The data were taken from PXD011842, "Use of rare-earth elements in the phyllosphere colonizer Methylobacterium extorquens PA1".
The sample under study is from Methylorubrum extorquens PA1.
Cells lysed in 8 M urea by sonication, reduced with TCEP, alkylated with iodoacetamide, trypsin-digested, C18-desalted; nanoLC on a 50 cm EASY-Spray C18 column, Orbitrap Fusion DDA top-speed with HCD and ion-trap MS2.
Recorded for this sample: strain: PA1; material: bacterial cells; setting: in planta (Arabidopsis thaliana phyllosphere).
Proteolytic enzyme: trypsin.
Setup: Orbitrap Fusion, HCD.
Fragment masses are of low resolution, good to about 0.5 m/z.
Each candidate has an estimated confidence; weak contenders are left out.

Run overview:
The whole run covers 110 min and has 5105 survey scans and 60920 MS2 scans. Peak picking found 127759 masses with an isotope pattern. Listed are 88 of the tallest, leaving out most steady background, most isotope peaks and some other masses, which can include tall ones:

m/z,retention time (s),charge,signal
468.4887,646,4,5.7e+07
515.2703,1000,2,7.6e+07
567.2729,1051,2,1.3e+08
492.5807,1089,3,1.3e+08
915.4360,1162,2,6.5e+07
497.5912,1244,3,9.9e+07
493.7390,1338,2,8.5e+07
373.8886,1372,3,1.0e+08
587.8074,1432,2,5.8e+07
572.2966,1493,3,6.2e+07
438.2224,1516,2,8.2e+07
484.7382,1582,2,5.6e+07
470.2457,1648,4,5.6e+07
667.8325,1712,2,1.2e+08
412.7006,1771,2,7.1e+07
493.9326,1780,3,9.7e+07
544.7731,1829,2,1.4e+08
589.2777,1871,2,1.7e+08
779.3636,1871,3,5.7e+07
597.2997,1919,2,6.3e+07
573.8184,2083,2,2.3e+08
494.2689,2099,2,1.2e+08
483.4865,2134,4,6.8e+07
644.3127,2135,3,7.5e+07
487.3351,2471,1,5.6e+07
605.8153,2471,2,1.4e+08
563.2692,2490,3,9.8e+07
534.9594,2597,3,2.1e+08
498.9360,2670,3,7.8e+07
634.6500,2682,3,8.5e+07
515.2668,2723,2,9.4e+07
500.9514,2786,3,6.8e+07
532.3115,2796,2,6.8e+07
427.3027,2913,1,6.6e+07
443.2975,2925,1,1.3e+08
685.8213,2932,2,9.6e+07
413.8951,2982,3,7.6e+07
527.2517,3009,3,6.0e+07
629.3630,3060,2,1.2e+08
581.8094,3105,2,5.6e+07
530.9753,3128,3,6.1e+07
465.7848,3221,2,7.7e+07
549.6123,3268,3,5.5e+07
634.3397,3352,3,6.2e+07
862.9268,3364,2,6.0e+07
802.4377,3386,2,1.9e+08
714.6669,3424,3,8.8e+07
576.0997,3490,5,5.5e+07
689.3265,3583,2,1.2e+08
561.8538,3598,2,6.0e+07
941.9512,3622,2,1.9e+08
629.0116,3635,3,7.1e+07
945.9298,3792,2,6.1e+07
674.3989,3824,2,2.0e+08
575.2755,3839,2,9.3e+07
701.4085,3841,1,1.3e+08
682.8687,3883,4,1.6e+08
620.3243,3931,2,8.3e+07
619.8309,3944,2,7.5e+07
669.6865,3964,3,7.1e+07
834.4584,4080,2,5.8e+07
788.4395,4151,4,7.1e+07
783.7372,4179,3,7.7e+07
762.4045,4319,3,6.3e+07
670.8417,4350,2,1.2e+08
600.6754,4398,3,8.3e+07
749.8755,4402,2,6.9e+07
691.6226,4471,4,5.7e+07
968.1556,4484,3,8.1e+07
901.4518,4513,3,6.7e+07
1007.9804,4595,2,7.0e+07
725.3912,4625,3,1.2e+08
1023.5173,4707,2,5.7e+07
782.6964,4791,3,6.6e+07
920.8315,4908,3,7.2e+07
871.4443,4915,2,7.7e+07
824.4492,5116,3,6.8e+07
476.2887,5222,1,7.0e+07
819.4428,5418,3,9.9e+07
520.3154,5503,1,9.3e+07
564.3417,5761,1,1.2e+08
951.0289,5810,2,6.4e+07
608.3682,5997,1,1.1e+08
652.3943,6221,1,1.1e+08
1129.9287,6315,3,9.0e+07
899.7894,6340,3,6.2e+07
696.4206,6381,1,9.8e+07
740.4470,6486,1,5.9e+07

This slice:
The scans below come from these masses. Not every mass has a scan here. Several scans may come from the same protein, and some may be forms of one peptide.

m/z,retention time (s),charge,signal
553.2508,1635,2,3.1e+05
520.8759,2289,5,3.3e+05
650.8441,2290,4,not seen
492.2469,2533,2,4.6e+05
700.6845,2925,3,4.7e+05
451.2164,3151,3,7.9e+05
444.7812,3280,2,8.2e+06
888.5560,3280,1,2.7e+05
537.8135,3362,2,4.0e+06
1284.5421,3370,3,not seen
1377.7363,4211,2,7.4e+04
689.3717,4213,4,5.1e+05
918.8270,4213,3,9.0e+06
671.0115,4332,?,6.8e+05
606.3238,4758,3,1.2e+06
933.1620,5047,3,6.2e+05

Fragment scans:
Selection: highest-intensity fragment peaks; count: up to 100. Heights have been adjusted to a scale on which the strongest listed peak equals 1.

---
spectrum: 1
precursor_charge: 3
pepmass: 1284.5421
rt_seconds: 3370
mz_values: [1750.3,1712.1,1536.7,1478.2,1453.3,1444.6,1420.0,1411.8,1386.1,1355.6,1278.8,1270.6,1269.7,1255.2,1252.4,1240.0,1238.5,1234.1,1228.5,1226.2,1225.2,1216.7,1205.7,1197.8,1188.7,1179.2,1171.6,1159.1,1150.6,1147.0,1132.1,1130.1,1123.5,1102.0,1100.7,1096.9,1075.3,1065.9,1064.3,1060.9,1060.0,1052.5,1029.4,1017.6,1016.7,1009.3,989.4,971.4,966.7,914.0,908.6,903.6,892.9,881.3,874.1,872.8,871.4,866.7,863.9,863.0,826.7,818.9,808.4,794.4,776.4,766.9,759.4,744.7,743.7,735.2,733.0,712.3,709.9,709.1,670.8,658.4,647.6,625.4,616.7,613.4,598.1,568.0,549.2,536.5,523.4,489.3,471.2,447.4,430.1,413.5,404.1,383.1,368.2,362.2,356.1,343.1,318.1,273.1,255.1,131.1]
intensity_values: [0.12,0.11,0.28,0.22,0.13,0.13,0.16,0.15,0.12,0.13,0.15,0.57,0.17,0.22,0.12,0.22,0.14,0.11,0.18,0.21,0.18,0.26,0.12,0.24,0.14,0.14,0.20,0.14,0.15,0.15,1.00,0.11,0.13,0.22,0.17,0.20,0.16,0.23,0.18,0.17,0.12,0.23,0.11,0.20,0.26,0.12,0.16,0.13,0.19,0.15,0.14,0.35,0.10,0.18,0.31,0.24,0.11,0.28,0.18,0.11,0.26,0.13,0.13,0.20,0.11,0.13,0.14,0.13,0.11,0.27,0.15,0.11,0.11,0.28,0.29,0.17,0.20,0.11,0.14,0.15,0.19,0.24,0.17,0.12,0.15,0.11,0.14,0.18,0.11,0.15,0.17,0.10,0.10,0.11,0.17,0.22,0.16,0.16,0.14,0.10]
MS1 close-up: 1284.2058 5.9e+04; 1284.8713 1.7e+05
Candidate: not identified

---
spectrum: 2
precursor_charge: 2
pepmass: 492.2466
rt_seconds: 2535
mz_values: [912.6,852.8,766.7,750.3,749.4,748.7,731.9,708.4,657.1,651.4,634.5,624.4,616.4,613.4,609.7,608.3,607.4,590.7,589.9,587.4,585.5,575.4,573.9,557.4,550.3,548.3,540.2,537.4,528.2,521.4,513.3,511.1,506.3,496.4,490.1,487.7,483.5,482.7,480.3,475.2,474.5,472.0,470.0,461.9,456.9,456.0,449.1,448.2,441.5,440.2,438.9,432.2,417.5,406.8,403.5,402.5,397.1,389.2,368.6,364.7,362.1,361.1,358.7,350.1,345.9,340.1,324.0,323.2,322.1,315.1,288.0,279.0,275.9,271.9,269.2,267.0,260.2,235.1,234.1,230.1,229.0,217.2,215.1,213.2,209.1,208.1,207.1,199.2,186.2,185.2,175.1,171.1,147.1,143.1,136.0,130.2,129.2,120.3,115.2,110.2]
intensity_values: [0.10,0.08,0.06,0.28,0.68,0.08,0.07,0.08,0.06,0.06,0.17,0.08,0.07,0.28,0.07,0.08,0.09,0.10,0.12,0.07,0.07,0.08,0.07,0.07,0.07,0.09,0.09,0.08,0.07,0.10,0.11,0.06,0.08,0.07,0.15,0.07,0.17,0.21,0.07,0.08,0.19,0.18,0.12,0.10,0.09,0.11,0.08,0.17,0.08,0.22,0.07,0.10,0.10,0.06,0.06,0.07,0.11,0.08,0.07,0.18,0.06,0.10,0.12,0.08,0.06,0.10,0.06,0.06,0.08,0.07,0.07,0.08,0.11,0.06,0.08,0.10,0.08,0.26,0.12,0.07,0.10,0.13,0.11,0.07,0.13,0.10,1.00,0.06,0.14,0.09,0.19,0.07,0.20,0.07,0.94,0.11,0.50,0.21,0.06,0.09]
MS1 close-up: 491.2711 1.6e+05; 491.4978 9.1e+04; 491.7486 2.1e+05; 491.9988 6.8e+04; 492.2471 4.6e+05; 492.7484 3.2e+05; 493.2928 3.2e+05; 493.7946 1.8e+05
Candidate: AYDC[Carbamidomethyl]LTLK
Assignment confidence: 0.99
Could also be: none
Annotated peaks: 129.2 [y1-H2O], 136.0 [immonium Y], 147.1 [y1], 207.1 [a2], 217.2 [b2-H2O], 235.1 [b2], 260.2 [y2], 322.1 [a3], 350.1 [b3], 361.1 [y3], 616.4 [y5-H2O], 634.5 [y5], 749.4 [y6], 750.3 [y6 iso1], 912.6 [y7]

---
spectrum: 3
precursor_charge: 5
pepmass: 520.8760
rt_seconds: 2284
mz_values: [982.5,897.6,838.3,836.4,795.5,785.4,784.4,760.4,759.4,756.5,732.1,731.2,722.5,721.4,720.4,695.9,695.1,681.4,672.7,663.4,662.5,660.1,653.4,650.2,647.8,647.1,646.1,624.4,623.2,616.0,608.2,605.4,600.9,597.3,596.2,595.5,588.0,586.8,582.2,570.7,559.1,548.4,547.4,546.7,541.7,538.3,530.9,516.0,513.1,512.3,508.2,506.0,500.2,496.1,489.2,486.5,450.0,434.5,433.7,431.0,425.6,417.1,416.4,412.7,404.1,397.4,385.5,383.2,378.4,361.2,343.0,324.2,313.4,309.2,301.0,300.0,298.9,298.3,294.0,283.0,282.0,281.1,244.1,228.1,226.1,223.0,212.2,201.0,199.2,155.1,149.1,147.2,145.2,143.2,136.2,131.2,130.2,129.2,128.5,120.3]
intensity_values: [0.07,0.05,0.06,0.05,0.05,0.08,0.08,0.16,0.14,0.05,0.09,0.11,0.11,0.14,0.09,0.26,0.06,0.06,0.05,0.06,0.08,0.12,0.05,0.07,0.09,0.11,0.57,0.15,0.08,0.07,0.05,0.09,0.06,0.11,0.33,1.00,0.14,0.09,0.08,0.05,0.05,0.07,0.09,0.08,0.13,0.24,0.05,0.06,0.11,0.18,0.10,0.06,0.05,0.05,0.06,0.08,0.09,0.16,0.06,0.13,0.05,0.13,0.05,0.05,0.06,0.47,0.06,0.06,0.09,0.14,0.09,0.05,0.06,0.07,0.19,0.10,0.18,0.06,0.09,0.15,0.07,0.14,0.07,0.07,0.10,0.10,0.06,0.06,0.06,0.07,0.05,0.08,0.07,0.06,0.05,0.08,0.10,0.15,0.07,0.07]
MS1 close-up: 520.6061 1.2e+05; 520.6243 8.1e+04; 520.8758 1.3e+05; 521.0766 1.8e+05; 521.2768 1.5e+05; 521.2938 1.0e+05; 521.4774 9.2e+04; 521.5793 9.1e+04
Candidate: GTAVC[Carbamidomethyl]HWTVAGAVTPPERPAAKPAR
Assignment confidence: 0.98
Could also be: none
Annotated peaks: 489.2 [b5], 595.5 [y11 2+ or y6-H2O], 646.1 [y12 2+], 695.9 [y13 2+], 731.2 [y14 2+], 759.4 [y15 2+]

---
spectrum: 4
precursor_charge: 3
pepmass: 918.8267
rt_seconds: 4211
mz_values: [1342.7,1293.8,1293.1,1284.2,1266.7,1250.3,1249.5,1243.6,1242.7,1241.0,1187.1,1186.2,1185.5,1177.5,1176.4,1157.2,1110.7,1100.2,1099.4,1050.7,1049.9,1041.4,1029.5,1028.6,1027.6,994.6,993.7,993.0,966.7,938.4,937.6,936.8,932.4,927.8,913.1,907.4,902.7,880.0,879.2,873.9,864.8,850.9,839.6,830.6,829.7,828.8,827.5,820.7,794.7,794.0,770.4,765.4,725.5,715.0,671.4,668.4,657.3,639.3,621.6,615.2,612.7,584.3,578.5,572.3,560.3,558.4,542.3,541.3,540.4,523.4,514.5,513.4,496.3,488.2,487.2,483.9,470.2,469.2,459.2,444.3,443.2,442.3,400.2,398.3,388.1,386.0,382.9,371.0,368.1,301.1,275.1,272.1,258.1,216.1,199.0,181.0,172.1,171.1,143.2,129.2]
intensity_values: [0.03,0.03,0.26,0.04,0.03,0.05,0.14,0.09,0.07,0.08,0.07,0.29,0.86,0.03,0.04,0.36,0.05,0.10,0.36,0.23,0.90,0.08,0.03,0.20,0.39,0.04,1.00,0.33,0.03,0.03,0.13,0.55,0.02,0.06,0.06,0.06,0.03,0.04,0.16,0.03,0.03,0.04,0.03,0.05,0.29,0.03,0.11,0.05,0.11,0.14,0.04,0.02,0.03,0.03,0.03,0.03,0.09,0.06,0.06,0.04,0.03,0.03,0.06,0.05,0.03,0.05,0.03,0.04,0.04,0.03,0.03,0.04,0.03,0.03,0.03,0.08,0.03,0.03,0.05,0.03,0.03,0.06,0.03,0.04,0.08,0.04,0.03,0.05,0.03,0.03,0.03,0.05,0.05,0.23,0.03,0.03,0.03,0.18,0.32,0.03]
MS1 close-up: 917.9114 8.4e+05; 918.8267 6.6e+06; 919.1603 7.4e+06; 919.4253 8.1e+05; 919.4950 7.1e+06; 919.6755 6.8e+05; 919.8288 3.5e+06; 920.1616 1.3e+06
Candidate: GISQGDVILDVAGTSVSKPSEVQAQIR
Assignment confidence: 0.99
Could also be: none
Annotated peaks: 143.2 [a2], 171.1 [b2], 258.1 [b3], 487.2 [y4], 558.4 [b6], 615.2 [y5], 639.3 [b7-H2O], 657.3 [b7], 715.0 [y13 2+], 770.4 [b8], 794.0 [y15 2+], 827.5 [y24-H2O 3+ or y24-NH3 3+], 829.7 [y16 2+], 879.2 [y17 2+], 936.8 [y18 2+], 993.0 [y19 2+], 1027.6 [y9], 1028.6 [y9 iso1], 1049.9 [y20 2+], 1099.4 [y21 2+], 1185.5 [y23 2+], 1242.7 [y11], 1249.5 [y24 2+], 1293.1 [y25 2+]

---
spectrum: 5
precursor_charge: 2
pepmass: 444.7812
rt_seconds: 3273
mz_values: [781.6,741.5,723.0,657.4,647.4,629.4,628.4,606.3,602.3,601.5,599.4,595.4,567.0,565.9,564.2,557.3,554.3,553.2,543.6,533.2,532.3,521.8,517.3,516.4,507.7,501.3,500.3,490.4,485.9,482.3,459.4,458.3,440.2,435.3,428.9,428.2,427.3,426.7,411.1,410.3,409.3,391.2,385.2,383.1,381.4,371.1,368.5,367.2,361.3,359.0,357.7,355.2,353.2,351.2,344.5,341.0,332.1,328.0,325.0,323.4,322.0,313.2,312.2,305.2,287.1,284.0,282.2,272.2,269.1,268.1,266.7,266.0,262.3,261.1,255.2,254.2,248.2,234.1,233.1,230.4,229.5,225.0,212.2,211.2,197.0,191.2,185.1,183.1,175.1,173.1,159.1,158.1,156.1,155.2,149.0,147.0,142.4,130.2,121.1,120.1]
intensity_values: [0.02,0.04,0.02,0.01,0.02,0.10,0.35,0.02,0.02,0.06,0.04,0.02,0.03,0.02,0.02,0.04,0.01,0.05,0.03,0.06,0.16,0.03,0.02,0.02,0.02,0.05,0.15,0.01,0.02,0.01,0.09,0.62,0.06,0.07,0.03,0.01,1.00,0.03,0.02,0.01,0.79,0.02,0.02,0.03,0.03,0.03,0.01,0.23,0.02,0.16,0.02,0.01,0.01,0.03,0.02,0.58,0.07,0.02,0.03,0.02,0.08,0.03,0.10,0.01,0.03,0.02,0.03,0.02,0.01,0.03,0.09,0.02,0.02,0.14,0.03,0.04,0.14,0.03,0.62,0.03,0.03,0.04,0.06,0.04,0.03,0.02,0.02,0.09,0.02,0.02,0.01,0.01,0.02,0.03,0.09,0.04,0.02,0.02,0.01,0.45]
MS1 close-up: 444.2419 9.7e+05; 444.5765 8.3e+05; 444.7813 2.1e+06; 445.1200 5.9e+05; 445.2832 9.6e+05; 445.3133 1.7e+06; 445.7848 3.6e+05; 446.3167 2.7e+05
Candidate: FIAVPLTK
Assignment confidence: 0.99
Could also be: none
Annotated peaks: 147.0 [y1], 233.1 [a2], 248.2 [y2], 261.1 [b2], 332.1 [b3], 361.3 [y3], 458.3 [y4], 459.4 [y4 iso1], 500.3 [a5], 557.3 [y5], 628.4 [y6], 629.4 [y6 iso1], 741.5 [y7]

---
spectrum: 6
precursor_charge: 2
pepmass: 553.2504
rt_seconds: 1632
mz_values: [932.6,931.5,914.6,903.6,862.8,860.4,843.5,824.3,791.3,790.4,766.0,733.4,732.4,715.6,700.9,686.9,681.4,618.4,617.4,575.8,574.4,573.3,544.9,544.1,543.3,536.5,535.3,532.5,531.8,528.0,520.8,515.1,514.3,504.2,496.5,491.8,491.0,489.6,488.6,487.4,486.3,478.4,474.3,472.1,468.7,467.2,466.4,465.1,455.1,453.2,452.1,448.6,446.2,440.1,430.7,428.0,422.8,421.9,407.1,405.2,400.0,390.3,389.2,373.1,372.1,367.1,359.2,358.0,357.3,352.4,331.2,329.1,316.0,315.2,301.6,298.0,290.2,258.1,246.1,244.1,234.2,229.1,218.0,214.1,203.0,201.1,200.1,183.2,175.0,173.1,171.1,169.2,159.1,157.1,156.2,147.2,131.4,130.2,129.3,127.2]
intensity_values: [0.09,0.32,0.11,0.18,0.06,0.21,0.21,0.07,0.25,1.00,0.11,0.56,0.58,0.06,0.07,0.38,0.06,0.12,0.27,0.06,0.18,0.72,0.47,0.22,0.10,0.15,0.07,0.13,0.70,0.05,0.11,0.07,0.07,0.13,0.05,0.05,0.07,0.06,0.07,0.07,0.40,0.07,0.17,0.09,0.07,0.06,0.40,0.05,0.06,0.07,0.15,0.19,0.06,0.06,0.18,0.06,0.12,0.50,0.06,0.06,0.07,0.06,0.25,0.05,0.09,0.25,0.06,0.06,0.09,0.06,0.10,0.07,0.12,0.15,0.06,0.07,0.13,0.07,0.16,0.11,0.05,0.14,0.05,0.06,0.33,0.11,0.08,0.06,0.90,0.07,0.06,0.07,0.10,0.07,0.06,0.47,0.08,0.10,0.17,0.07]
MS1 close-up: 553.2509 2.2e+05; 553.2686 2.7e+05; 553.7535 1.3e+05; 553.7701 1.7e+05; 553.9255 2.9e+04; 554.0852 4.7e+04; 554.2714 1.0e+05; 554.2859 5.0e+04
Candidate: SDLGC[Carbamidomethyl]SPVDR
Assignment confidence: 0.99
Could also be: none
Annotated peaks: 157.1 [y1-H2O], 175.0 [y1 or a2], 203.0 [b2], 290.2 [y2], 298.0 [b3-H2O], 389.2 [y3], 390.3 [y3 iso1], 486.3 [y4], 487.4 [y4 iso1], 544.1 [precursor-H2O 2+], 573.3 [y5], 574.4 [y5 iso1], 790.4 [y7], 791.3 [y7 iso1], 903.6 [y8], 931.5 [b9], 932.6 [b9 iso1]

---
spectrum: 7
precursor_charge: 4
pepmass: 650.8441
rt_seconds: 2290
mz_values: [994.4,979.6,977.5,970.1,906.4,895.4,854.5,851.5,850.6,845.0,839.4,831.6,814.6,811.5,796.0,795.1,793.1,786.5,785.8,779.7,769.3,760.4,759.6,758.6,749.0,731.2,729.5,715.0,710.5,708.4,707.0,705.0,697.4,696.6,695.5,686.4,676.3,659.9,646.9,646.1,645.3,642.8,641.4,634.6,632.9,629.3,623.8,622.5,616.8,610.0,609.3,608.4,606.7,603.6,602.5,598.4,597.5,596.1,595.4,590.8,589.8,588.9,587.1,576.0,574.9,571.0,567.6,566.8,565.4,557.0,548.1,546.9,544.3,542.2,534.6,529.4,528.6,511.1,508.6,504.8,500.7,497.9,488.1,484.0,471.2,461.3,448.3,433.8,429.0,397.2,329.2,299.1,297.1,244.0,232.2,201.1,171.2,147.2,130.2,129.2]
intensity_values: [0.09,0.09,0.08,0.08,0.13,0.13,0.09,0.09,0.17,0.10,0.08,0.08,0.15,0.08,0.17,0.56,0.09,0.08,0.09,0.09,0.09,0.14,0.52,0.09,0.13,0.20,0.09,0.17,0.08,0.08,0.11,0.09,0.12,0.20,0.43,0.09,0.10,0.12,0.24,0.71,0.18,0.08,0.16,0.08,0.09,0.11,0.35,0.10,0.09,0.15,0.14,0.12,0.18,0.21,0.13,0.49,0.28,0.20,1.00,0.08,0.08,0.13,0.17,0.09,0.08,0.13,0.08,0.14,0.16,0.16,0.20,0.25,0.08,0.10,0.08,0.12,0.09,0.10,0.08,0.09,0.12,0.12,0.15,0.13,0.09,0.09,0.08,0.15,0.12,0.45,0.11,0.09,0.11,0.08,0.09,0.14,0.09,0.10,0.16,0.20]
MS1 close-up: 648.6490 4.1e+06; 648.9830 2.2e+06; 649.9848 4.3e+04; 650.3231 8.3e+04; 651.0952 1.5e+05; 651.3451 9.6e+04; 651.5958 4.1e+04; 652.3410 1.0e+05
Same neutral mass as scan 3, at another charge and at about the same time. The peaks in common include that scan's y12 2+, y13 2+, y14 2+ and y15 2+.
Candidate: GTAVC[Carbamidomethyl]HWTVAGAVTPPERPAAKPAR
Assignment confidence: 0.99
Could also be: none
Annotated peaks: 329.2 [b4], 448.3 [b8-H2O 2+], 471.2 [y4 or b5-H2O], 542.2 [y5 or b10 2+], 571.0 [b11 2+], 595.4 [y6-H2O or y11 2+], 646.1 [y12 2+], 695.5 [y13 2+], 710.5 [y7], 731.2 [y14 2+], 759.6 [y15 2+], 795.1 [y16 2+], 895.4 [b8-H2O or y18 2+], 977.5 [y9-H2O], 994.4 [b19 2+ or b9-H2O]

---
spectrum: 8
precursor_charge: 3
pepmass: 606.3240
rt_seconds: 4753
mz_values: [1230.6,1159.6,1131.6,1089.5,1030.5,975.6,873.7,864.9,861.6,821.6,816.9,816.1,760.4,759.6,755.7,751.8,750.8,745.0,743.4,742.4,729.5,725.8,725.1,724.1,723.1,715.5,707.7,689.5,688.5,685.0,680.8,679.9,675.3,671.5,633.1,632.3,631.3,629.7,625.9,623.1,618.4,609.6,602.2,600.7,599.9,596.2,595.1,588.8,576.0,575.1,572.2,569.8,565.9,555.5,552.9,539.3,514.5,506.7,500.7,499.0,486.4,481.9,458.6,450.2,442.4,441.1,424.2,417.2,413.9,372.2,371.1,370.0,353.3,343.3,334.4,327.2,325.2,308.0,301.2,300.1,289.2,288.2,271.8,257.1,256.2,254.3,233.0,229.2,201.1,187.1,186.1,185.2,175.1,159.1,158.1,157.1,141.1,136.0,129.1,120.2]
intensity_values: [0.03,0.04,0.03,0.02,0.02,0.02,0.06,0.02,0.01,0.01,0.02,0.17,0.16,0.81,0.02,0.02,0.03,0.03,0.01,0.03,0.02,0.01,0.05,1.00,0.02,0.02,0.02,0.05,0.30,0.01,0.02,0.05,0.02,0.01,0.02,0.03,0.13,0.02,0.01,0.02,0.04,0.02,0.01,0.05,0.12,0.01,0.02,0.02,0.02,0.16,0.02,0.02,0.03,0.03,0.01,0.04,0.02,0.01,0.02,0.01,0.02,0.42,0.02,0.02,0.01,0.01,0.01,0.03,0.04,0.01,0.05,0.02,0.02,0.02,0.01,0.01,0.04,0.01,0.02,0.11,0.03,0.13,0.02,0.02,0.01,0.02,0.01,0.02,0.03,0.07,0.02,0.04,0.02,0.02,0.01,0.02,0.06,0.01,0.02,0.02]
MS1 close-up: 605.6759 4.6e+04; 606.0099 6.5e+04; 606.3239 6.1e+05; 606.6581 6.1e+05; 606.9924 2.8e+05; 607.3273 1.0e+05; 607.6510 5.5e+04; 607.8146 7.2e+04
Candidate: LADAADALAIAITHASHR
Assignment confidence: 0.75
Could also be: anything else [0.25]
Annotated peaks: 175.1 [y1], 185.2 [b2], 300.1 [b3], 353.3 [b4-H2O], 371.1 [b4], 372.2 [b4 iso1], 555.5 [b12 2+], 631.3 [y12 2+], 688.5 [y13 2+], 724.1 [y14 2+], 759.6 [y15 2+]

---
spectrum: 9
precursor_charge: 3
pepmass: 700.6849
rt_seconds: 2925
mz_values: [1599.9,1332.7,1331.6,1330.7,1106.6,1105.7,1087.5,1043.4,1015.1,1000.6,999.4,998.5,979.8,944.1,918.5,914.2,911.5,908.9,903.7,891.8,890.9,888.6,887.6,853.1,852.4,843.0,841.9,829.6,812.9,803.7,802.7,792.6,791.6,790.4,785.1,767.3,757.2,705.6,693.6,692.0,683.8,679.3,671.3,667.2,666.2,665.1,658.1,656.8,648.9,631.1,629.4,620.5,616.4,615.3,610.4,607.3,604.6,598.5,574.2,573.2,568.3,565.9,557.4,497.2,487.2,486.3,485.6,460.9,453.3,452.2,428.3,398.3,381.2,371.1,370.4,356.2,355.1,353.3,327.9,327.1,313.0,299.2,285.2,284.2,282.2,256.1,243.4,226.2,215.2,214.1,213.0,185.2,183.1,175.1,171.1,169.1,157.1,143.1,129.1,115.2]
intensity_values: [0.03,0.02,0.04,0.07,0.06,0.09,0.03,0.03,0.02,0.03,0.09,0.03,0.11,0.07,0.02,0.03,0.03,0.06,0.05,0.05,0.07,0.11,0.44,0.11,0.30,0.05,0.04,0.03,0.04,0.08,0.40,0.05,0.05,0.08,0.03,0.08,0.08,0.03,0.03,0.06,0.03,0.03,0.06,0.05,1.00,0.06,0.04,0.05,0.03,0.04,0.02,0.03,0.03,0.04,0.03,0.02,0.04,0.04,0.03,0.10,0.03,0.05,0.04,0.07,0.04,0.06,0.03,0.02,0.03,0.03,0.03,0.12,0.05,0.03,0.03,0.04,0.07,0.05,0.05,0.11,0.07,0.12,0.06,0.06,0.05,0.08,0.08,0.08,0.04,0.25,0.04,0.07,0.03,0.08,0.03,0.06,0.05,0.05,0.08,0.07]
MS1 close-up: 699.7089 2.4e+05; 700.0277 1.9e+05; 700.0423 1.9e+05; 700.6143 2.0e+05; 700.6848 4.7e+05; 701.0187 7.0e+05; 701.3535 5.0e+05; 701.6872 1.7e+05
Against scan 6, this peptide measures about 994.55 Da heavier. Recurring here: that scan's y4, y5 and y7.
Candidate: AAALAVASDPKSDLGC[Carbamidomethyl]SPVDR
Assignment confidence: 0.99
Could also be: none
Annotated peaks: 115.2 [a2], 143.1 [b2], 157.1 [y1-H2O], 175.1 [y1], 214.1 [b3], 299.2 [a4], 327.1 [b4], 398.3 [b5], 486.3 [y4], 573.2 [y5], 574.2 [y5 iso1], 666.2 [y12 2+], 767.3 [y14 2+], 790.4 [y7], 802.7 [y15 2+], 852.4 [y16 2+], 887.6 [y17 2+], 944.1 [y18 2+], 979.8 [y19 2+], 1015.1 [y20 2+], 1087.5 [y10-H2O], 1105.7 [y10], 1106.6 [y10 iso1], 1330.7 [y12], 1331.6 [y12 iso1]

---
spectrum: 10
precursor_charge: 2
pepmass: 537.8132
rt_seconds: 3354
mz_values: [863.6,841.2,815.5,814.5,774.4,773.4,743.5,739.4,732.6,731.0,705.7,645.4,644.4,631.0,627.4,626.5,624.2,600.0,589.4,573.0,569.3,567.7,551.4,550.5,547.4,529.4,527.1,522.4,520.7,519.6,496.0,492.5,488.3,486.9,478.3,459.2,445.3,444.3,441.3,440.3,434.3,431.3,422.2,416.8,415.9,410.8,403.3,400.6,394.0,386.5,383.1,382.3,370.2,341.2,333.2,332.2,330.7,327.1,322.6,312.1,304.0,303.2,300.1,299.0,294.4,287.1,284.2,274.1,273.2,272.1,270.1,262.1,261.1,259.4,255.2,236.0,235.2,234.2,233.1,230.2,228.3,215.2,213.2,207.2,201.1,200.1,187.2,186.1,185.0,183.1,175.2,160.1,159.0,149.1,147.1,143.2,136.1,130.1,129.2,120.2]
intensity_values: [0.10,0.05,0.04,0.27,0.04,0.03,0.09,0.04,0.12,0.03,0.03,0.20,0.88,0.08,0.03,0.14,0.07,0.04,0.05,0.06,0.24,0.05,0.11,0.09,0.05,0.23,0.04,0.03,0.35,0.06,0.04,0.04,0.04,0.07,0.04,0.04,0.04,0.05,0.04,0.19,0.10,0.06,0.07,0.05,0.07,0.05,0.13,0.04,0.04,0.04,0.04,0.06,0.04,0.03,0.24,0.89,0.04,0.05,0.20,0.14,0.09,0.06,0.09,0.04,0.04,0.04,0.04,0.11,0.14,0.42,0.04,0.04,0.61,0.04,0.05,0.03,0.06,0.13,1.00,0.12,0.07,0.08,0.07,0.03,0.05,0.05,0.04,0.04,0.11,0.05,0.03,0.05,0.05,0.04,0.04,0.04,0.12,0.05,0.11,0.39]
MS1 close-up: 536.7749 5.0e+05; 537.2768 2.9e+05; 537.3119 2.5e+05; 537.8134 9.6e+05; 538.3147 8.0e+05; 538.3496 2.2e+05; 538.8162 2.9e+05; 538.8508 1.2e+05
Relative to scan 5, this peptide measures about 186.06 Da heavier. Recurring here: that scan's b2 and b3. Moved by the same mass: that scan's y1 to 333.2 (y3 here), y2 to 434.3 (y4 here), y3 to 547.4 (y5 here), y4 to 644.4 (y6 here), y5 to 743.5 (y7 here).
Candidate: FIAVPLTKEG
Assignment confidence: 0.99
Could also be: none
Annotated peaks: 233.1 [a2], 261.1 [b2], 322.6 [y6 2+], 332.2 [b3], 333.2 [y3], 403.3 [a4], 431.3 [b4], 434.3 [y4], 547.4 [y5], 644.4 [y6], 645.4 [y6 iso1], 743.5 [y7], 814.5 [y8], 815.5 [y8 iso1]

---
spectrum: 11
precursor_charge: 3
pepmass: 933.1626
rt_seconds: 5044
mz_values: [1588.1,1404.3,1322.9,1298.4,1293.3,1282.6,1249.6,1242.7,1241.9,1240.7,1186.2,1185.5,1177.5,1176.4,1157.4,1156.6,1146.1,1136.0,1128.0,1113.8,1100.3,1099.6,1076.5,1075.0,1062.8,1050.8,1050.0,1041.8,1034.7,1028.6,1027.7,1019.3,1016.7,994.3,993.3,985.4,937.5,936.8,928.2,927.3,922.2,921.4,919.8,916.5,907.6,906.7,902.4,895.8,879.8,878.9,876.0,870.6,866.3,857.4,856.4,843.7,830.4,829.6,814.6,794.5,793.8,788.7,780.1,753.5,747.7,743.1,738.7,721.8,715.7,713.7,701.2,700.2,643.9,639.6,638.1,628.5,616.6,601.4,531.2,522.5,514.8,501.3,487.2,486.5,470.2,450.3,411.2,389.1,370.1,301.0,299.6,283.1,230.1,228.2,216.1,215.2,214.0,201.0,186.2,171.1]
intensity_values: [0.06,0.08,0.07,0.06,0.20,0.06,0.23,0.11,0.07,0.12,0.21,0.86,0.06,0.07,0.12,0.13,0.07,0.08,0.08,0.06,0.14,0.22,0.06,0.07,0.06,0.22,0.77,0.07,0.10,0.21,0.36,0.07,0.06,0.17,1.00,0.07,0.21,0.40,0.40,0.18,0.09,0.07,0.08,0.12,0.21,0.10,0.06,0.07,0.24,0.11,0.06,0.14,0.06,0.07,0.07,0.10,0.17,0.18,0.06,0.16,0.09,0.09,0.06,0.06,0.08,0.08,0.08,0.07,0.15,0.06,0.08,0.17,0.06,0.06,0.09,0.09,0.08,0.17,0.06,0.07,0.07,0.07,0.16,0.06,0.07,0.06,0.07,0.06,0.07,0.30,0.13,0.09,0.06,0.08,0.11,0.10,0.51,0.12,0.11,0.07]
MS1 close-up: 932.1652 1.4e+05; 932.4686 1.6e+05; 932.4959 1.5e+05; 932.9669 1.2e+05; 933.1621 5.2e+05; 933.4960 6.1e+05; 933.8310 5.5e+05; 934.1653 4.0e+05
Compared with scan 4, the neutral mass is about 43.01 Da heavier. Recurring here: scan 4's y16 2+, y17 2+, y18 2+, y19 2+, y20 2+, y21 2+, y23 2+ and y24 2+. Moved by the same mass: that scan's b2 to 214.0, b3 to 301.0, b6 to 601.4, b7 to 700.2.
Candidate: [Carbamyl]-GISQGDVILDVAGTSVSKPSEVQAQIR
Assignment confidence: 0.85
Could also be: anything else [0.15]
Annotated peaks: 214.0 [b2], 283.1 [b3-H2O], 301.0 [b3], 411.2 [b4-H2O], 470.2 [y4-NH3], 487.2 [y4], 601.4 [b6], 700.2 [b7], 701.2 [b7 iso1], 793.8 [y15 2+], 829.6 [y16 2+], 878.9 [y17 2+], 927.3 [precursor-H2O 3+], 936.8 [y18 2+], 993.3 [y19 2+], 1027.7 [y9], 1028.6 [y9 iso1], 1050.0 [y20 2+], 1099.6 [y21 2+], 1156.6 [y22 2+ or b23 2+], 1185.5 [y23 2+], 1242.7 [y11], 1249.6 [y24 2+]

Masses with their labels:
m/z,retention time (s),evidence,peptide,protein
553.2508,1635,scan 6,SDLGC[Carbamidomethyl]SPVDR,Secreted protein (A0AAX3WCR0)
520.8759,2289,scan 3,GTAVC[Carbamidomethyl]HWTVAGAVTPPERPAAKPAR,Secreted protein (A0AAX3WCR0)
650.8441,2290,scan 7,GTAVC[Carbamidomethyl]HWTVAGAVTPPERPAAKPAR,Secreted protein (A0AAX3WCR0)
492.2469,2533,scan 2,AYDC[Carbamidomethyl]LTLK,Secreted protein (A0AAX3WCR0)
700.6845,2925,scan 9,AAALAVASDPKSDLGC[Carbamidomethyl]SPVDR,Secreted protein (A0AAX3WCR0)
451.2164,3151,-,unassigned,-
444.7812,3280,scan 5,FIAVPLTK,Probable periplasmic serine endoprotease DegP-like (A0AAX3WE33)
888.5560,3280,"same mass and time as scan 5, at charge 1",FIAVPLTK,Probable periplasmic serine endoprotease DegP-like (A0AAX3WE33)
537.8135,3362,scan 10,FIAVPLTKEG,Probable periplasmic serine endoprotease DegP-like (A0AAX3WE33)
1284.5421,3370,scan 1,unassigned,-
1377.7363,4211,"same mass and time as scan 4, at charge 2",GISQGDVILDVAGTSVSKPSEVQAQIR,Probable periplasmic serine endoprotease DegP-like (A0AAX3WE33)
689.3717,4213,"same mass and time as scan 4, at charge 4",GISQGDVILDVAGTSVSKPSEVQAQIR,Probable periplasmic serine endoprotease DegP-like (A0AAX3WE33)
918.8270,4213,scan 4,GISQGDVILDVAGTSVSKPSEVQAQIR,Probable periplasmic serine endoprotease DegP-like (A0AAX3WE33)
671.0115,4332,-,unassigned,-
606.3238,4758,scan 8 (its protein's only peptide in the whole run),LADAADALAIAITHASHR (uncertain),"ruvC, if the peptide is right (rests on one peptide)"
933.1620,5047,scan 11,[Carbamyl]-GISQGDVILDVAGTSVSKPSEVQAQIR,Probable periplasmic serine endoprotease DegP-like (A0AAX3WE33)

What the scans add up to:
- Scans 2, 3, 6, 7 and 9: 4 peptides of Secreted protein (KEC54_22260, A0AAX3WCR0, Methylorubrum extorquens). These scans cover residues 77-97 and 113-145 of its 147 residues.
- Scans 4, 5, 10 and 11: 3 peptides of Probable periplasmic serine endoprotease DegP-like (KEC54_21615, A0AAX3WE33, Methylorubrum extorquens). These scans cover residues 438-464 and 487-496 of its 496 residues.